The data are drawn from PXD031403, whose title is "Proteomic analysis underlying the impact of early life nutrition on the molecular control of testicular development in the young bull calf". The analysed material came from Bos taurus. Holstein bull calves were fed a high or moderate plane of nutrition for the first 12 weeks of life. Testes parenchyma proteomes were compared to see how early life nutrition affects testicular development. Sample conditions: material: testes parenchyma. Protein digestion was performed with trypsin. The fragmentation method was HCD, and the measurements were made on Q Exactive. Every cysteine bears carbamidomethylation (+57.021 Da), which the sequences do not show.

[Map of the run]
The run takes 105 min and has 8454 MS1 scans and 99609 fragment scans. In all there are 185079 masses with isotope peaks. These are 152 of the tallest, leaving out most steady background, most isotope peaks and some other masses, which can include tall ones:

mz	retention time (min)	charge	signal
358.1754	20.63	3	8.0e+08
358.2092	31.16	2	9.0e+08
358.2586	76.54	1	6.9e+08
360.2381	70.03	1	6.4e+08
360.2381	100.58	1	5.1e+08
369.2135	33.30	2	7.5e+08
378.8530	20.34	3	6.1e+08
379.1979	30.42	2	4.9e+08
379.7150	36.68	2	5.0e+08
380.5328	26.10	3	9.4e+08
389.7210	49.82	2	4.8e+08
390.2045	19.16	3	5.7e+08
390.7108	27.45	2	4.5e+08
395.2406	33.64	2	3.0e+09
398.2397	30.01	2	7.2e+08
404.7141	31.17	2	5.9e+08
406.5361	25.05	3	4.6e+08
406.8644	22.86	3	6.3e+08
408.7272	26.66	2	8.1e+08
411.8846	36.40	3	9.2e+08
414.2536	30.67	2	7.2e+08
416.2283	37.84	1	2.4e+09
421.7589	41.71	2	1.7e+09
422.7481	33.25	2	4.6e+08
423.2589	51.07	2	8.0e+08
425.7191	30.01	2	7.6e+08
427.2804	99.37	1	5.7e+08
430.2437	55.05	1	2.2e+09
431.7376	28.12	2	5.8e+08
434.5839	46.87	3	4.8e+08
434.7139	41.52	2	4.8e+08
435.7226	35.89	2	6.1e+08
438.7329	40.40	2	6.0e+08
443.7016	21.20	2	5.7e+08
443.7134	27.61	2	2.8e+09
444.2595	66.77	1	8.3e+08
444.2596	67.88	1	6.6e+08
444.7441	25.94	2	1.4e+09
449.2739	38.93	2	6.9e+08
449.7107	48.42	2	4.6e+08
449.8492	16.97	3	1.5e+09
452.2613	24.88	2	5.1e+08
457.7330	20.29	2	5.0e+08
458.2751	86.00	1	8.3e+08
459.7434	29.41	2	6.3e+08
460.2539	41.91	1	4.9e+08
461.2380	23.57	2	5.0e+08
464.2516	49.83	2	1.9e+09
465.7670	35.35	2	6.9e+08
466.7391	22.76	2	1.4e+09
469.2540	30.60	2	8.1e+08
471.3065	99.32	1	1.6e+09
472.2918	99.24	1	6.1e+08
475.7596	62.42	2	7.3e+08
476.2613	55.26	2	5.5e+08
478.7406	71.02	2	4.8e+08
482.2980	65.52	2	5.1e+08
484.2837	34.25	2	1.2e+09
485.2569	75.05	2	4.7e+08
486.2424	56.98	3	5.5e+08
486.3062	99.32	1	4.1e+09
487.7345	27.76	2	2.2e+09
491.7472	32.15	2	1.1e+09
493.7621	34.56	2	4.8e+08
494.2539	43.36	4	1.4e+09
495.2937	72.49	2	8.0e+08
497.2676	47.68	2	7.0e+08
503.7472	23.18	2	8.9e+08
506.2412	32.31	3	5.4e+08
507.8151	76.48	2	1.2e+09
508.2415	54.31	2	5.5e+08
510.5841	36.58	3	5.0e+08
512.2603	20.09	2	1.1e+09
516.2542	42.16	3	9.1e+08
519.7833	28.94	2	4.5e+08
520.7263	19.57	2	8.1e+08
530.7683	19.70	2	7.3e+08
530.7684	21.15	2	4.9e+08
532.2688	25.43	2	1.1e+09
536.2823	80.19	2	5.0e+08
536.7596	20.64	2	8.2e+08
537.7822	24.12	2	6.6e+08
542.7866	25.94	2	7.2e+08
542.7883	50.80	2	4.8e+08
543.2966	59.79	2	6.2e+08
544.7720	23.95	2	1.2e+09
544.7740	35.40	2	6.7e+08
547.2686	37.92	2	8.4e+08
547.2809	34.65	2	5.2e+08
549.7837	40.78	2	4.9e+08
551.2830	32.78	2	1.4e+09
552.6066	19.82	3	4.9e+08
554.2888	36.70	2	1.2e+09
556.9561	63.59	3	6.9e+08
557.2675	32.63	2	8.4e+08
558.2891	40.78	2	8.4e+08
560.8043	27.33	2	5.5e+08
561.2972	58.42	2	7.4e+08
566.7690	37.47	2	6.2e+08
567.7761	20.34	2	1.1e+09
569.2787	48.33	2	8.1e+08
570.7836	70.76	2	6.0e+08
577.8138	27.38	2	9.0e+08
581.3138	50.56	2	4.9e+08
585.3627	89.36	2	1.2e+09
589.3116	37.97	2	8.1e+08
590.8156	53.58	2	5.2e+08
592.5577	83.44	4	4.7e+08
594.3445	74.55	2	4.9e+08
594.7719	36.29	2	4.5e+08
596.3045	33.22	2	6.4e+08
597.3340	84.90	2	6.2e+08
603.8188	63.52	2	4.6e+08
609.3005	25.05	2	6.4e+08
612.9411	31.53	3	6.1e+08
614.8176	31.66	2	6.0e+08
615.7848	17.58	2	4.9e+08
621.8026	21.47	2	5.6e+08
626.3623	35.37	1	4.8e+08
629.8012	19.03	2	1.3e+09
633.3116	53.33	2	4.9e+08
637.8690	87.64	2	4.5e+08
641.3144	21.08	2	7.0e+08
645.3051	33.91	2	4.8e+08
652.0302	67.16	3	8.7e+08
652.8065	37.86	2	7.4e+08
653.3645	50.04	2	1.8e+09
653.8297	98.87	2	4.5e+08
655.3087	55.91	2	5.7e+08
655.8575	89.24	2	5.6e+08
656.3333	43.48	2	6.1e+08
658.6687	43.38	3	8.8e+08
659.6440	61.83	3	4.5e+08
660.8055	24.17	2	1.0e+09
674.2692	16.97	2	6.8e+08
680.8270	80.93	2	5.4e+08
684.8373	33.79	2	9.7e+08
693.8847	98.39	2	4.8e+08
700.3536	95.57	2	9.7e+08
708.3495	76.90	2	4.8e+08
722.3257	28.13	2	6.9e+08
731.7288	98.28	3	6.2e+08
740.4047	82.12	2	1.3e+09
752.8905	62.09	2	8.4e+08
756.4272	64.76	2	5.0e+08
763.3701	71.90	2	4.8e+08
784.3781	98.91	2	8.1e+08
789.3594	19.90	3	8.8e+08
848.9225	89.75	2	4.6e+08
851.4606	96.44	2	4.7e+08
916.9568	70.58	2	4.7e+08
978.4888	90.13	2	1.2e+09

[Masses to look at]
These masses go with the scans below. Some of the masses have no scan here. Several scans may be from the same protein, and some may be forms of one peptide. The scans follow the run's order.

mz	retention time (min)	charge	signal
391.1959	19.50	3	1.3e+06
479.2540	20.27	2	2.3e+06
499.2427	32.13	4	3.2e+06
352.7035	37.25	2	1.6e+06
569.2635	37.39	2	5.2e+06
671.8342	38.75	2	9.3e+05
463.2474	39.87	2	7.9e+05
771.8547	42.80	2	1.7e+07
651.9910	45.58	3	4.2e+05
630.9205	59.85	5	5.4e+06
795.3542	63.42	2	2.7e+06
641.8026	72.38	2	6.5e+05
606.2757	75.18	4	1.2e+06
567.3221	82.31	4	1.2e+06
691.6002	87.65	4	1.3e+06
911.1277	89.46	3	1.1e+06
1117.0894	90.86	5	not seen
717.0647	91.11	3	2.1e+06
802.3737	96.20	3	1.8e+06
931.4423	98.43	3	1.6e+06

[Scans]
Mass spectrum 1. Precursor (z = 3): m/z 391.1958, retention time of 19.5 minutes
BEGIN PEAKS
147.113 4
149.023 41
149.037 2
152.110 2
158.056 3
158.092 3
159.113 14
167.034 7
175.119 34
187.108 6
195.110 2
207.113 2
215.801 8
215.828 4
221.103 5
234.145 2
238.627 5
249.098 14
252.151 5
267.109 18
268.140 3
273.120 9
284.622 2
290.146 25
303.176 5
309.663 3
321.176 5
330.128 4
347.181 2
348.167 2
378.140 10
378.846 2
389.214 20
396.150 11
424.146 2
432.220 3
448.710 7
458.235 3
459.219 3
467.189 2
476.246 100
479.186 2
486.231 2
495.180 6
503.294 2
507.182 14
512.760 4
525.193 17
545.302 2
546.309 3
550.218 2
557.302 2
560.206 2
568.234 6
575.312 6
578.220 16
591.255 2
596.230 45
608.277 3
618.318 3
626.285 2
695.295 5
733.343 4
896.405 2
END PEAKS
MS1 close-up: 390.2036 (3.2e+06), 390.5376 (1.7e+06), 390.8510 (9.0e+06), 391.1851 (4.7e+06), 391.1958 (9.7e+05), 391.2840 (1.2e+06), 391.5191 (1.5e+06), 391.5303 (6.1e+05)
Annotation: y1 = 147.113, y2^2+ = 152.110, y4^2+ = 252.151, y5^2+ = 309.663, y7^2+ = 448.710, y4 = 503.294, y8^2+ = 512.760, y5 = 618.318, y6 = 733.343, y7 = 896.405
Possible identities:
- FKYDDAERK - 90%
From: Elongation factor 1-delta (EEF1D, A5D989)

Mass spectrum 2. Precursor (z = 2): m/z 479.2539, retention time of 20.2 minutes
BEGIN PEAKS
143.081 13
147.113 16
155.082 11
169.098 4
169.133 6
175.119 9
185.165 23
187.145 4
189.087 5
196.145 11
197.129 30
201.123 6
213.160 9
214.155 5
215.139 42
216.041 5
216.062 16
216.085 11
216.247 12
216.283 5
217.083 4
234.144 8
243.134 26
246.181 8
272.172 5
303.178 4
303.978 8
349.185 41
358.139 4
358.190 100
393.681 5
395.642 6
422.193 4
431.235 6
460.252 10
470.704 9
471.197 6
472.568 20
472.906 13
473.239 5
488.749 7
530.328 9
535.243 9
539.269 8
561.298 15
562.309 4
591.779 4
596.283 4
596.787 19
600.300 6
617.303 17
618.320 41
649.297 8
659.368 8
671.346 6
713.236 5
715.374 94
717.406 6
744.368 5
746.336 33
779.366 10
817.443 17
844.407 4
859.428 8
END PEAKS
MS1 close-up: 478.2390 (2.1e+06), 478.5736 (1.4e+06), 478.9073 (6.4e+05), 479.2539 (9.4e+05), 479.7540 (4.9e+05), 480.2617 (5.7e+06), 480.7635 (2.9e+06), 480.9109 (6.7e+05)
Annotation: int. PG = 155.082, y1 = 175.119, int. TS = 189.087, a2 = 215.139, b2 = 243.134, y2 = 272.172, y7-H2O^2+ = 349.185, y7^2+ = 358.190, y4 = 460.252, y5 = 561.298, y6 = 618.320, y7 = 715.374, y8 = 844.407
Possible identities:
- IEPGTSTPR - 99%
From: Ral GEF with PH domain and SH3 binding motif 2 (RALGPS2, E1BNN3)

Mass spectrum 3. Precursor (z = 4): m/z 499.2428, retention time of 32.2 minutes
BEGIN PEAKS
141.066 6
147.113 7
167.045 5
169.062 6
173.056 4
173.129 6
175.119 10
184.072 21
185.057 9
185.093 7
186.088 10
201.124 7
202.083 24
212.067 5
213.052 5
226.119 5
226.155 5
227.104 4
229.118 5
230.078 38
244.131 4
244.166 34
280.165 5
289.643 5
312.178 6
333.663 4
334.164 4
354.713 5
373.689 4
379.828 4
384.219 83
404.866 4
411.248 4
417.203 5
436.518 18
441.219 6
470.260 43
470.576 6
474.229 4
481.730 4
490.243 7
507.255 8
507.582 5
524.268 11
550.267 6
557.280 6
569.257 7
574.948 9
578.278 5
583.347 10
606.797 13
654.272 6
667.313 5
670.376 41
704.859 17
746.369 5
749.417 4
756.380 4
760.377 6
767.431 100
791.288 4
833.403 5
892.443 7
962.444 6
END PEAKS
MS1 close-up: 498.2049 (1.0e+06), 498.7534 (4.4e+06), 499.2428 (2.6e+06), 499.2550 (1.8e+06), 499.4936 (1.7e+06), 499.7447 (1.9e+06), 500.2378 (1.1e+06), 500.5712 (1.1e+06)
Annotation: b2 = 173.056, y1 = 175.119, a3 = 244.131, y4^2+ = 289.643, y2 = 312.178, y6^2+ = 373.689, y10^3+ = 404.866, y7^2+ = 417.203, y3 = 441.219, y8^2+ = 481.730, y15^3+ = 574.948, y4 = 578.278, y10^2+ = 606.797, y12^2+ = 704.859, y6 = 746.369, y13-H2O^2+ = 760.377, y7 = 833.403, y8 = 962.444
Possible identities:
- DGVGQEPVHLESPAHEHR - 99%
From: Alpha-1B-glycoprotein (A1BG, Q2KJF1)

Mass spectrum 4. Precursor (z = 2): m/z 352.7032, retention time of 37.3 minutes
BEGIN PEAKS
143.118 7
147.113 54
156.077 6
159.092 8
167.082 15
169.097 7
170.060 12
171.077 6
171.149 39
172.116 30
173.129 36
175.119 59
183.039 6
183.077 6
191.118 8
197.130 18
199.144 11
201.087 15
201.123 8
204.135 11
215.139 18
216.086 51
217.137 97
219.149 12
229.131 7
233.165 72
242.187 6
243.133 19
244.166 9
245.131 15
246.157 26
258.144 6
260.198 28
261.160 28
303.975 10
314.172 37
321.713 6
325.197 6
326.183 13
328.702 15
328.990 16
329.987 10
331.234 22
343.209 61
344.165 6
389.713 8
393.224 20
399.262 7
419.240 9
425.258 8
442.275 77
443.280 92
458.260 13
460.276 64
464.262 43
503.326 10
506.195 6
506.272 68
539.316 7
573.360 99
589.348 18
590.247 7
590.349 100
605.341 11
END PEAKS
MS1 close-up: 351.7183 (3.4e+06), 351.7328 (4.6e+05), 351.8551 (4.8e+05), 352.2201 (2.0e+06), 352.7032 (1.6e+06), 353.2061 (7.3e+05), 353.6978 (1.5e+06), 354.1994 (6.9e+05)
Annotation: none
Possible identities: unknown

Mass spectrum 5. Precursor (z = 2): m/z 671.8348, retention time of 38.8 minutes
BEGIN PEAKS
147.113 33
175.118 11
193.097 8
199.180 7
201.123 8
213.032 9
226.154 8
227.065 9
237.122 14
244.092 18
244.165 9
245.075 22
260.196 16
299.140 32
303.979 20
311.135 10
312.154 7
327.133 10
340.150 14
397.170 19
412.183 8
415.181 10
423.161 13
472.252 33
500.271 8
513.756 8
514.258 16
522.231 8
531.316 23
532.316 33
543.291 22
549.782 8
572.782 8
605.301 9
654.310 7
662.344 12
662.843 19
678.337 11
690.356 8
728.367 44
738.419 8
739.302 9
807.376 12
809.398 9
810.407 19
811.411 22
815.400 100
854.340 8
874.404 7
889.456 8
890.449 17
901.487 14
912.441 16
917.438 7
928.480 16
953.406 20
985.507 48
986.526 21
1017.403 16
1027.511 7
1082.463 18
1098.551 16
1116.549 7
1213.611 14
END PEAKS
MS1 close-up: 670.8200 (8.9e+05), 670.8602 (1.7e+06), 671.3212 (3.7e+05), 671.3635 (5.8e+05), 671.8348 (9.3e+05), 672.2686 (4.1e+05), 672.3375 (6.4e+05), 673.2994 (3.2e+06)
Annotation: y1 = 175.118, b2-H2O = 227.065, b2 = 245.075, b3-H2O = 340.150, b4-H2O = 397.170, b4 = 415.181, y4 = 472.252, y5 = 543.291, b7-H2O = 654.310, y7 = 728.367, y8 = 815.400, y9 = 928.480, y10 = 985.507, y12 = 1213.611
Possible identities:
- EDLGLSGQAPAER - 99%
From: G protein-coupled receptor 37 (GPR37, Q0VD43)

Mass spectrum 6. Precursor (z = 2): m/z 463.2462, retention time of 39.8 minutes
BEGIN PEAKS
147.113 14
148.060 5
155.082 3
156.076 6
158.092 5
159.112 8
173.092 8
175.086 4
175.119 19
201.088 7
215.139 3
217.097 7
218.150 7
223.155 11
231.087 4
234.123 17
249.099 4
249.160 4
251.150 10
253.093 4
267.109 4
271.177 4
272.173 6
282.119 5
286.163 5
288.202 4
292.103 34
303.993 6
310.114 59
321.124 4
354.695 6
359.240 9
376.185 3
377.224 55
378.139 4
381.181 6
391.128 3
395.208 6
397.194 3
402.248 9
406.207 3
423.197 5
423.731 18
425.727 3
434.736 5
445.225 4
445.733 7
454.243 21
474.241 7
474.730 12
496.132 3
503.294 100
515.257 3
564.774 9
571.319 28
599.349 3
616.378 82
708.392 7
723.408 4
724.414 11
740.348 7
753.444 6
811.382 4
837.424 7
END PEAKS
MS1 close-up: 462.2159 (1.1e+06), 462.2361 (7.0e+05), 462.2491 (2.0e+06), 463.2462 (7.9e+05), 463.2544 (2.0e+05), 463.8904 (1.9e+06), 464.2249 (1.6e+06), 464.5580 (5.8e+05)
Annotation: y1-NH3 = 158.092, y1 = 175.119, int. IT = 215.139, int. HI-CO = 223.155, int. HI = 251.150, int. DH = 253.093, y2-NH3 = 271.177, a3 = 282.119, y2 = 288.202, b3-H2O = 292.103, b3 = 310.114, b7^2+ = 376.185, y6^2+ = 377.224, y3 = 402.248, b4 = 423.197, y7-H2O^2+ = 425.727, y7^2+ = 434.736, prec-H2O^2+ = 454.243, y4 = 503.294, y5-NH3 = 599.349, y5 = 616.378, y6 = 753.444
Possible identities:
- GDHITNLR - 90%
- GDHLTNLR - 10%
The I/L forms fit the peaks equally well.
From: Ferritin heavy chain (FTH1, O46414) (or a close relative)

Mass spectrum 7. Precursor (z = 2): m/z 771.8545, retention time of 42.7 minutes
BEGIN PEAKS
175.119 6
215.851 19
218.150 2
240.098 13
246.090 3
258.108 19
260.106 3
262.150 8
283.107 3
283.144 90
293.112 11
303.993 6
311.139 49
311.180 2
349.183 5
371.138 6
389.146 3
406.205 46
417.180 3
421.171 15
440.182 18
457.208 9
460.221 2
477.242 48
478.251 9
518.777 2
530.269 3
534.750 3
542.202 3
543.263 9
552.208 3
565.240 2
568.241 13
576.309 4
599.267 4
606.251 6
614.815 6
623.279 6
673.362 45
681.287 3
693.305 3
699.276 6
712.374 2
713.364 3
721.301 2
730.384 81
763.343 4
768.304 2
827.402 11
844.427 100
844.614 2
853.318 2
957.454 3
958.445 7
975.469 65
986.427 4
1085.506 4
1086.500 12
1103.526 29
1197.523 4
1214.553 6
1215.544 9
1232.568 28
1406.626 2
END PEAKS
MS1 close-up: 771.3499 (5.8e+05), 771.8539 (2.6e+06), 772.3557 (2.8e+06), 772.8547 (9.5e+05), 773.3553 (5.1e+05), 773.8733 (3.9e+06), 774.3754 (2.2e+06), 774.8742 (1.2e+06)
Annotation: y1 = 175.119, int. EQ-H2O = 240.098, int. MN = 246.090, int. EQ = 258.108, int. QM = 260.106, y2 = 262.150, a2 = 283.144, int. YE = 293.112, b2 = 311.139, y3 = 349.183, int. EQM-H2O = 371.138, int. EQM = 389.146, y4 = 406.205, int. YEQ = 421.171, b3 = 440.182, y5 = 477.242, y11-H2O^2+ = 543.263, int. YEQM = 552.208, b4 = 568.241, y6 = 576.309, y7 = 673.362, b5 = 699.276, y8-H2O = 712.374, y8-NH3 = 713.364, y8 = 730.384, prec-NH3^2+ = 763.343, y9-NH3 = 827.402, y9 = 844.427, b7-NH3 = 853.318, y10-H2O = 957.454, y10-NH3 = 958.445, y10 = 975.469, y11-H2O = 1085.506, y11-NH3 = 1086.500, y11 = 1103.526, y12-H2O = 1214.553, y12-NH3 = 1215.544, y12 = 1232.568
Possible identities:
- FYEQMNGPVAGSSR - 99%
From: Elongation factor 1-delta (EEF1D, A5D989)

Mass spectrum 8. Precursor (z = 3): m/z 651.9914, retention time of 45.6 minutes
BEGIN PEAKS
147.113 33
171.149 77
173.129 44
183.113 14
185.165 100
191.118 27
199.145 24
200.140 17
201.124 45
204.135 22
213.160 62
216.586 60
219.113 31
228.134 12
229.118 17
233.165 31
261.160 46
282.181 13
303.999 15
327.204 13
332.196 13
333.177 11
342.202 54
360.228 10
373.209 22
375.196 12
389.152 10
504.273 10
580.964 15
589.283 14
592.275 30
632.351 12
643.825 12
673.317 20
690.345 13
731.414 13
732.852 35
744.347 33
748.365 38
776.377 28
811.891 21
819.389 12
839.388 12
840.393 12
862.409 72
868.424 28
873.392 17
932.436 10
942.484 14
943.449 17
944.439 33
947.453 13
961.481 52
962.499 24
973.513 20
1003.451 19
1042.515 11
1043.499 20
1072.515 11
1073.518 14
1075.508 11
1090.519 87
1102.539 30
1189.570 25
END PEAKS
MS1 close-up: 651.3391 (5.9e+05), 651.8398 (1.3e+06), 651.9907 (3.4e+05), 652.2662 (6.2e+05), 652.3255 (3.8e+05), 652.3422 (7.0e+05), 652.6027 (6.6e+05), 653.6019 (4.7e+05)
Annotation: y1 = 147.113, a2 = 191.118, y2 = 204.135, b2 = 219.113, b3 = 332.196, y4 = 375.196, y13^2+ = 732.852, y14^2+ = 776.377, y15^2+ = 811.891, y16^2+ = 868.424
Possible identities:
- AFLASPEHMNRPIN[Deamidated]GNGK - 70%
- AFLASPEHMN[Deamidated]RPINGNGK - 10%
The doubt is over which residue is modified.
From: Glutathione S-transferase P (GSTP1, P28801), if the peptide is right

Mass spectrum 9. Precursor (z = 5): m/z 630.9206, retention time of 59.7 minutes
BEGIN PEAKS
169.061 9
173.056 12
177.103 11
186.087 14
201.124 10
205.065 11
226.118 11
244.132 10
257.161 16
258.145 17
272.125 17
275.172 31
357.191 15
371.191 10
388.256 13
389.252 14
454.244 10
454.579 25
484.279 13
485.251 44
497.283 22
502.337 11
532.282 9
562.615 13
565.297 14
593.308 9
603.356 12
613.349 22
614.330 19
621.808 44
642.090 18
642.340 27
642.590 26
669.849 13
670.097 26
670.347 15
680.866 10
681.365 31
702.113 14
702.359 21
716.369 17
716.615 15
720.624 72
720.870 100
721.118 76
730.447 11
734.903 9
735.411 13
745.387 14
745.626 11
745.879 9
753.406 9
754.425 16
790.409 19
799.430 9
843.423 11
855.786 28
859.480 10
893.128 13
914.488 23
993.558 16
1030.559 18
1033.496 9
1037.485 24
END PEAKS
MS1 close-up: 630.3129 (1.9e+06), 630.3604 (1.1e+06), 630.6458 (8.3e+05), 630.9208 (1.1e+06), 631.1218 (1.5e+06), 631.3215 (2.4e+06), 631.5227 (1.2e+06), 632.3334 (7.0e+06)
Annotation: b2 = 173.056, a3 = 244.132, b3 = 272.125, y5 = 565.297, y13^2+ = 734.903, y13^2+ 13C = 735.411, y21^3+ = 790.409, y14^2+ = 799.430, y23^3+ = 855.786, y9-NH3 = 914.488
Possible identities:
- DGVGQEPVHLESPAHEHRFPLGPVTSTTR - 90%
From: Alpha-1B-glycoprotein (A1BG, Q2KJF1)

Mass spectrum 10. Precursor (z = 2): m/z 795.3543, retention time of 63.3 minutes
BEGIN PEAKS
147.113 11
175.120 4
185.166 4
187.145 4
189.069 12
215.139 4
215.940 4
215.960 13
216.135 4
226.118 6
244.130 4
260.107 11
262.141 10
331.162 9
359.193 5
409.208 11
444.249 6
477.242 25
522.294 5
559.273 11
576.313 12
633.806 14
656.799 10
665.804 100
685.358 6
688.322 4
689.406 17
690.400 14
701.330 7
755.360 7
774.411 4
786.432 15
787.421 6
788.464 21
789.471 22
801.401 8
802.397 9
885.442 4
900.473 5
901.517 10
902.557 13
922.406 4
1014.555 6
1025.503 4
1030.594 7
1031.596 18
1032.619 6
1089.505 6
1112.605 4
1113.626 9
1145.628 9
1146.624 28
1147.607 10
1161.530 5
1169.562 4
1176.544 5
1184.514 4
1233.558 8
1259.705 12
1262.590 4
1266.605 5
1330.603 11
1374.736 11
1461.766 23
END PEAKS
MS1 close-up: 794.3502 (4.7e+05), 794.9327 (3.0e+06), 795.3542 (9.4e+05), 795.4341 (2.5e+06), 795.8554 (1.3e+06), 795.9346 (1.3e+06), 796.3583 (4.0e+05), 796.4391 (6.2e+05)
Annotation: y1 = 147.113, b2 = 189.069, int. GAP = 226.118, y2-H2O = 244.130, b3 = 260.107, y2 = 262.141, y3 = 409.208, y4 = 522.294, y12-CH4SO^2+ = 633.806, y12-H2O^2+ = 656.799, y12^2+ = 665.804, y5 = 685.358, y13^2+ = 701.330, y7 = 885.442, y9-CH4SO = 1025.503, y9 = 1089.505, y10 = 1176.544, y11 = 1233.558, y12-CH4SO = 1266.605, y12 = 1330.603
Possible identities:
- MGAPGSGM[Oxidation]AEYLFDK - 99%
From: Ferritin heavy chain (FTH1, O46414)
Likely also present: KSDIDEIVLVGGSTR (2+), giving y1 = 175.120, b2 = 216.135, b3 = 331.162, b4 = 444.249, y5 = 477.242, b5 = 559.273, y6 = 576.313, b6 = 688.322, y8 = 788.464, b7 = 801.401, b8 = 900.473, y10 = 1030.594, y11 = 1145.628

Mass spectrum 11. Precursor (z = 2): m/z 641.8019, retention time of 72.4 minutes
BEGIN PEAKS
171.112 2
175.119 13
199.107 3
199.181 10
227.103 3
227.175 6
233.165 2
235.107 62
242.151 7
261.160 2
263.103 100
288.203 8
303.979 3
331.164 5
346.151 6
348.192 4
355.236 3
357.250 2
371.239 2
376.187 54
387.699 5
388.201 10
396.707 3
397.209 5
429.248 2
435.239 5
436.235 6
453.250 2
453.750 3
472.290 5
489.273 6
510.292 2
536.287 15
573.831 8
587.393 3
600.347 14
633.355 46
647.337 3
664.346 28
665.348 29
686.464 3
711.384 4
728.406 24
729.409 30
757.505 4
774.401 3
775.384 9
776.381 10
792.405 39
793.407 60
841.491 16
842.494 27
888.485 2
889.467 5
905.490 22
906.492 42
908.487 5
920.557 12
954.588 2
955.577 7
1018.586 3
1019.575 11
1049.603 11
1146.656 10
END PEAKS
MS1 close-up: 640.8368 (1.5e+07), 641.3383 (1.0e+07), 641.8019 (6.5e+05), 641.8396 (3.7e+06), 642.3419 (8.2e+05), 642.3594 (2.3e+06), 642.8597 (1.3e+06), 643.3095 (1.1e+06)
Annotation: none
Possible identities: no reliable match
Some peaks fit a peptide that may have been co-isolated: DFLLQQTM[Oxidation]LR (2+), giving y1 = 175.119, b2 = 263.103, y2 = 288.203, b3 = 376.187, y3 = 435.239, b4 = 489.273, y4 = 536.287, y5 = 664.346, y6 = 792.405, y7 = 905.490

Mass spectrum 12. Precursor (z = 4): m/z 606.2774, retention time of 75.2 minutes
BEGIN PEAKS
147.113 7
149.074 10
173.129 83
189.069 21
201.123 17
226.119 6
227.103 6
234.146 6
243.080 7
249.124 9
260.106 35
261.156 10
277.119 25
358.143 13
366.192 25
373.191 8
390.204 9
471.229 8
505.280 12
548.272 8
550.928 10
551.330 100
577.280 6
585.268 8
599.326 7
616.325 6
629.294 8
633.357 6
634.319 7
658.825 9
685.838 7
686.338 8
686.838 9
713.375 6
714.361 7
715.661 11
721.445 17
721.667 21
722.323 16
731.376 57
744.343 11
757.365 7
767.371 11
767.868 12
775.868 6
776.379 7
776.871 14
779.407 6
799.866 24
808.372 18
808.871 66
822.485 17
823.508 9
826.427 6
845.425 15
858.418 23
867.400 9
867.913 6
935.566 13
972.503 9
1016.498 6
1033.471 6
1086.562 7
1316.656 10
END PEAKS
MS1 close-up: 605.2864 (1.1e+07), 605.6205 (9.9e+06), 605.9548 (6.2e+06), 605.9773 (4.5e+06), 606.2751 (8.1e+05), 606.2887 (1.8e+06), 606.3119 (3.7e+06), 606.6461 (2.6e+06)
Annotation: b2 = 189.069, b3 = 260.106, y6 = 629.294, y12^2+ = 685.838, y12^2+ 13C = 686.338, y12^2+ 13C2 = 686.838, y20^3+ = 721.667, y13^2+ = 767.371, y13^2+ 13C = 767.868, y8 = 867.400, y19^2+ = 1033.471
Possible identities:
- MGAPGSGMAEYLFDKHTLGHSES - 90%
From: Ferritin heavy chain (FTH1, O46414)
Likely also present: MQLKPMEINPEMLNK (3+), giving y1 = 147.113, y2 = 261.156, b3 = 373.191, y4 = 505.280, y6 = 731.376, y7 = 845.425, b7 = 858.418

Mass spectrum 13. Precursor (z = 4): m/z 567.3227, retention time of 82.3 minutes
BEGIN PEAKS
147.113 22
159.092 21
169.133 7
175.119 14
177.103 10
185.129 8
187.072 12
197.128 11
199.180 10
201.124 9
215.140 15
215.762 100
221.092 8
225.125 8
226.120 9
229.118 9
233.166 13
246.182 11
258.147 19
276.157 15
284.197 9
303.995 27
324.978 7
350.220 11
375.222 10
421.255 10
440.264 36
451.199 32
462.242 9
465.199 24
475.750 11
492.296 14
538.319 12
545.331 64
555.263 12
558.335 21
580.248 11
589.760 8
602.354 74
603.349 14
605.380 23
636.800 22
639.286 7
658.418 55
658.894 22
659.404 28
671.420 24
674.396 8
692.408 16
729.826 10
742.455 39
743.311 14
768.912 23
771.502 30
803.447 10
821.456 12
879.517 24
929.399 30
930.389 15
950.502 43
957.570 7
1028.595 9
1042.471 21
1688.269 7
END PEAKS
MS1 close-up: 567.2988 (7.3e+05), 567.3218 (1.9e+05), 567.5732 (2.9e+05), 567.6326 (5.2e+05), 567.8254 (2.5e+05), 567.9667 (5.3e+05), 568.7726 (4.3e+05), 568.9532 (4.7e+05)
Annotation: y1 = 175.119, int. AGP = 226.120, b3 = 350.220, b4 = 421.255, y8^2+ = 440.264, b9^2+ = 475.750, b5 = 492.296, y10^2+ = 538.319, y5 = 558.335, y12^2+ = 602.354, b6 = 605.380, y13^2+ = 658.894, y6 = 671.420, b7-H2O = 674.396, b7 = 692.408, y7 = 742.455, b8-H2O = 803.447, b8 = 821.456, y8 = 879.517, b9 = 950.502
Possible identities:
- LVHAALSEELAGPVHALAIQAR - 99%
From: BolA-like protein 1 (BOLA1, Q3T138)
Likely also present: YGEGHQAWIIGIVEK (3+), giving y1 = 147.113, b2 = 221.092, y2 = 276.157, y3 = 375.222, y5 = 545.331, y6 = 658.418, b7 = 743.311, y7 = 771.502, b9 = 1042.471

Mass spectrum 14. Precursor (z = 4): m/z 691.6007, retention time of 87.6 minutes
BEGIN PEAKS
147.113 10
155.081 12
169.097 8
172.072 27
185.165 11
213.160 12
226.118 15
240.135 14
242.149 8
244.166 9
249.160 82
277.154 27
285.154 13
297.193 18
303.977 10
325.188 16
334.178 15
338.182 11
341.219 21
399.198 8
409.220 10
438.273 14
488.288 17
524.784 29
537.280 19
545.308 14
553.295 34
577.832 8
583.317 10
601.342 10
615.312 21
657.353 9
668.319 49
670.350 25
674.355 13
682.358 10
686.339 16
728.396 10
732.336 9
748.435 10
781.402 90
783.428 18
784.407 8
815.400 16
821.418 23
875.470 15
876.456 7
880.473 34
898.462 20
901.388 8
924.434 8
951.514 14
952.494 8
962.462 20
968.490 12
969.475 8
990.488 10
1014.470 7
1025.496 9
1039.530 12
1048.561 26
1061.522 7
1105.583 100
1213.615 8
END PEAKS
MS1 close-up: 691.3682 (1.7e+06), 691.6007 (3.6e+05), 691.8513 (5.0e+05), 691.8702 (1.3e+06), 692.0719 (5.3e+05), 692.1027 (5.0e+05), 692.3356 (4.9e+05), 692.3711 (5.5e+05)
Annotation: y1 = 147.113, b2 = 172.072, b3 = 285.154, y3 = 399.198, y5 = 583.317, y6 = 670.350, y7 = 783.428, y22^3+ = 784.407, y8 = 898.462, y19^2+ = 1025.496, y11 = 1213.615
Possible identities:
- GNLQSTLLEGHDTALSDLDLSAIHDK - 90%
From: HAUS augmin like complex subunit 8 (HAUS8, Q0II23)
Likely also present: YLGPAVLMQAYR (2+), giving b2 = 277.154, b3 = 334.178, y2 = 338.182, y3 = 409.220, y4 = 537.280, y5 = 668.319, y6 = 781.402, y7 = 880.473, y8 = 951.514, y9 = 1048.561, y10 = 1105.583

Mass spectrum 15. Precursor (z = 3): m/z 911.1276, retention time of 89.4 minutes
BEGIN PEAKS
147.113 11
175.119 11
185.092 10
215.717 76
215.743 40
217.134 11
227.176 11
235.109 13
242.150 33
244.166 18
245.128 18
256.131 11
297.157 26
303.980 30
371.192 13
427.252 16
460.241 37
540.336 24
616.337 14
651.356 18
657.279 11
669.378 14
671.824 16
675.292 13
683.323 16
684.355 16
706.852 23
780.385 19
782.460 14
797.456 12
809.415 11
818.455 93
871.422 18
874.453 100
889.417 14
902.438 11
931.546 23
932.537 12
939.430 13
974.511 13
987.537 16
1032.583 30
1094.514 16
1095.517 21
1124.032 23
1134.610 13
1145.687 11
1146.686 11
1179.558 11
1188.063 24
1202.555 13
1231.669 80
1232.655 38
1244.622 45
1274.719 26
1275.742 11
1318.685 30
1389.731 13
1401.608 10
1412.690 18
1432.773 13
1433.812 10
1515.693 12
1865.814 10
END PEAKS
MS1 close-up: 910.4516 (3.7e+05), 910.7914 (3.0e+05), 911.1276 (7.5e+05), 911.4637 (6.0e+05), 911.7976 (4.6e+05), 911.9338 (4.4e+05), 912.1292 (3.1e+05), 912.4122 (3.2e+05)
Annotation: y1 = 147.113, int. SPA = 256.131, int. PAQ = 297.157, b4-H2O = 371.192, y11^2+ = 616.337, y8 = 874.453, y9 = 987.537, y10 = 1134.610, y11 = 1231.669, y12 = 1318.685, y13 = 1389.731
Possible identities:
- VSTTTDSPVSPAQAASPFIPVDELSSK - 90%
From: FAM122A protein (FAM122A, A6QLK8)

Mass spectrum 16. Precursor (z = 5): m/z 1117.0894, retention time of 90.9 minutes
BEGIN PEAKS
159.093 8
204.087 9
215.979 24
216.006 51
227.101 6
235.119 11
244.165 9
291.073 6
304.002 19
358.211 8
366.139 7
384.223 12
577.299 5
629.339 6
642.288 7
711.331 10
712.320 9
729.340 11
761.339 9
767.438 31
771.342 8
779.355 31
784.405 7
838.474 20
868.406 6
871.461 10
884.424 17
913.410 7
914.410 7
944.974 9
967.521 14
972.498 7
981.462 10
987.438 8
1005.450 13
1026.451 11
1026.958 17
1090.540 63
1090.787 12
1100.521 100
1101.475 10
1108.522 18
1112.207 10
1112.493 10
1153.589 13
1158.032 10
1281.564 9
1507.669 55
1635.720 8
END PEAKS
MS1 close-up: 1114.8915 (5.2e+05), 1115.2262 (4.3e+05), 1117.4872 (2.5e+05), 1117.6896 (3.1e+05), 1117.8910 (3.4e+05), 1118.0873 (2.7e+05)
Annotation: none
Possible identities: none found

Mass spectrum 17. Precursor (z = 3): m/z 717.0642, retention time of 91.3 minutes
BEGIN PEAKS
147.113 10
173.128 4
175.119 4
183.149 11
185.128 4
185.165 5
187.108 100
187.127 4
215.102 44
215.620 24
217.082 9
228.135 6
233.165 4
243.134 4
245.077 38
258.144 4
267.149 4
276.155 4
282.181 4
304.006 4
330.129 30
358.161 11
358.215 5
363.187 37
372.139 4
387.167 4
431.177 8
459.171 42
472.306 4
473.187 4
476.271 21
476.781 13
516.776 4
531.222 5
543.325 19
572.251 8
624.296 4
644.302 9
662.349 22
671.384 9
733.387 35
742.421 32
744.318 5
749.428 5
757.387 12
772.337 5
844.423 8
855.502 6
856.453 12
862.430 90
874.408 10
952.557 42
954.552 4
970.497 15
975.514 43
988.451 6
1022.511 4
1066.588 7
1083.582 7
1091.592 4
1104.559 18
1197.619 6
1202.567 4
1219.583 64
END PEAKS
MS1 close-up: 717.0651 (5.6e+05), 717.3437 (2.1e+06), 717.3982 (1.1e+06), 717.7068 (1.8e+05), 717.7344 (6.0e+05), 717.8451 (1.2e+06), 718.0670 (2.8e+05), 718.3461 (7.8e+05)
Annotation: y1 = 175.119, y9^2+ = 476.781, b4 = 531.222, y5 = 543.325, b5 = 644.302, y6 = 671.384, y7 = 742.421, b6 = 757.387, y8 = 855.502, b7 = 856.453, y9 = 952.557, b8 = 970.497, y10 = 1066.588, b9 = 1083.582, b10 = 1197.619
Possible identities:
- TYHELLVNLNPIAQPLASR - 99%
From: H/ACA ribonucleoprotein complex subunit 2 (NHP2, Q5E950)
Likely also present: DVDEIEAWISEK (2+), giving y1 = 147.113, b2 = 215.102, y2 = 276.155, b3 = 330.129, y3 = 363.187, b4 = 459.171, y4 = 476.271, b5 = 572.251, y5 = 662.349, y6 = 733.387, b7 = 772.337, y7 = 862.430, y8 = 975.514, y9 = 1104.559, y10 = 1219.583

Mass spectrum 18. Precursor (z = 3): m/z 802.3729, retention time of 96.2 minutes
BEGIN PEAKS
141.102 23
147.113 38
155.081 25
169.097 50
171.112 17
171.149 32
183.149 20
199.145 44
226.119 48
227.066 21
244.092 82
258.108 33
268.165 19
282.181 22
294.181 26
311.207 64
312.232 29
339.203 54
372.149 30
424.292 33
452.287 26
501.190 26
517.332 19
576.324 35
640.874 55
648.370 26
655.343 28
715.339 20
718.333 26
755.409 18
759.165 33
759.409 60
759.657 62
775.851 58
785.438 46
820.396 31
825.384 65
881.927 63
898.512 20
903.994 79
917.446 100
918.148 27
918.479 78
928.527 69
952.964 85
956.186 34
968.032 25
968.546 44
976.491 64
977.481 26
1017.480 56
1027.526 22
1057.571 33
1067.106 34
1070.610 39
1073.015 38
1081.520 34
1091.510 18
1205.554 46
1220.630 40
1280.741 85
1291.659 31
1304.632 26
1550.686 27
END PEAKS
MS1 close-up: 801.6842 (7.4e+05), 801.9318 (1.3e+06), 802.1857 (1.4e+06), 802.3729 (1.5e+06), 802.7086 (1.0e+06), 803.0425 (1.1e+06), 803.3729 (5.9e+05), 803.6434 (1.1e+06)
Annotation: y1 = 147.113, b2-NH3 = 227.066, b2 = 244.092, b3 = 372.149, b4 = 501.190, y4 = 576.324, y12^2+ = 718.333, y13^2+ = 775.851, y6 = 820.396, y14^2+ = 825.384, y15^2+ = 881.927, y16^2+ = 917.446, y17^2+ = 952.964, y8 = 976.491, y18^2+ = 1017.480, y19-NH3^2+ = 1073.015, y19^2+ = 1081.520, y9 = 1091.510, y10 = 1205.554, y11 = 1304.632, y13 = 1550.686
Possible identities:
- DQQEAALVDMVNDGVEDLRCK - 99%
From: Glutathione S-transferase P (GSTP1, P28801)

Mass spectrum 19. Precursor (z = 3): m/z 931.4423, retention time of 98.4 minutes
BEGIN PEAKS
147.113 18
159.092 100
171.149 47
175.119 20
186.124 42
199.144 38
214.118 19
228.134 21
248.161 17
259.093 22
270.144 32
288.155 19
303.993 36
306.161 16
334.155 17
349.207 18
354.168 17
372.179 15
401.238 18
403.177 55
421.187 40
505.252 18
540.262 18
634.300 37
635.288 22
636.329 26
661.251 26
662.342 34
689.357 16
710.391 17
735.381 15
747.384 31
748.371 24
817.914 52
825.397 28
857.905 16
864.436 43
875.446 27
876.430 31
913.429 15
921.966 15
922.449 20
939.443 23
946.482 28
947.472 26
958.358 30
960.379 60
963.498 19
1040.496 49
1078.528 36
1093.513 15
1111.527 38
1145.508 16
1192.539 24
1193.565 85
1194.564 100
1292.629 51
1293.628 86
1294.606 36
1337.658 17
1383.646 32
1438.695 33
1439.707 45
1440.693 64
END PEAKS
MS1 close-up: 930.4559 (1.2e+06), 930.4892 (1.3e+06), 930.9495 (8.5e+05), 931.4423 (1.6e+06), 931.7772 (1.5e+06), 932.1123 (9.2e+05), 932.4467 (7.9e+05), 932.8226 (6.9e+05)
Annotation: Imm-W = 159.092, y1 = 175.119, b3-H2O = 270.144, b3 = 288.155, b4 = 401.238, y4 = 505.252, y5 = 634.300, y6 = 747.384, b15^2+ = 857.905, y7 = 875.446, y8 = 946.482, y10 = 1192.539
Possible identities:
- SSILLDVKPWDDETDMAQLEACVR selected as M+1 - 45%
- SSILLDVKPWDDETDMAQ[Deamidated]LEACVR - 15%
Deamidation and a 13C precursor both add about 1 Da.
From: Elongation factor 1-delta (EEF1D, A5D989), if the peptide is right

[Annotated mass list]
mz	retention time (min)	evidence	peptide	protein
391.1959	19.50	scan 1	FKYDDAERK	EEF1D
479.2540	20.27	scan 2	IEPGTSTPR	RALGPS2
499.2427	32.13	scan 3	DGVGQEPVHLESPAHEHR	A1BG
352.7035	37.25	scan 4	unknown	-
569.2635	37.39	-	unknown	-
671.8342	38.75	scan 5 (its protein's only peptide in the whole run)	EDLGLSGQAPAER	GPR37 (rests on one peptide)
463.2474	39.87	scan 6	GDHITNLR	FTH1 (or a close relative)
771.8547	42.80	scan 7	FYEQMNGPVAGSSR	EEF1D
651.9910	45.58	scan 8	AFLASPEHMNRPIN[Deamidated]GNGK (uncertain)	GSTP1, if the peptide is right
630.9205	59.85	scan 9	DGVGQEPVHLESPAHEHRFPLGPVTSTTR	A1BG
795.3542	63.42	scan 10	MGAPGSGM[Oxidation]AEYLFDK	FTH1
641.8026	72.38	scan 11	unknown	-
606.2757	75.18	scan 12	MGAPGSGMAEYLFDKHTLGHSES	FTH1
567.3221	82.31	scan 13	LVHAALSEELAGPVHALAIQAR	BOLA1
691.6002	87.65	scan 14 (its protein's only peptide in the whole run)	GNLQSTLLEGHDTALSDLDLSAIHDK	HAUS8 (rests on one peptide)
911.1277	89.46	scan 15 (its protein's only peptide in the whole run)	VSTTTDSPVSPAQAASPFIPVDELSSK	FAM122A (rests on one peptide)
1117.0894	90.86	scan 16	unknown	-
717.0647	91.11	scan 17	TYHELLVNLNPIAQPLASR	NHP2
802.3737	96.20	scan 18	DQQEAALVDMVNDGVEDLRCK	GSTP1
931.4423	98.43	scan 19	SSILLDVKPWDDETDMAQLEACVR selected as M+1 (only a guess)	EEF1D, if the peptide is right

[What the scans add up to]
- Scans 1 and 7: 2 peptides of Elongation factor 1-delta (EEF1D, A5D989). These scans cover residues 16-38 of its 280 residues. Scan 19 may belong here too.
- Scans 3 and 9: 2 peptides of Alpha-1B-glycoprotein (A1BG, Q2KJF1). These scans cover residues 63-91 of its 503 residues.
- Scans 6, 10 and 12: 3 peptides of Ferritin heavy chain (FTH1, O46414). These scans cover residues 150-157 and 159-181 of its 181 residues. 1 of the peptides could also come from a close relative.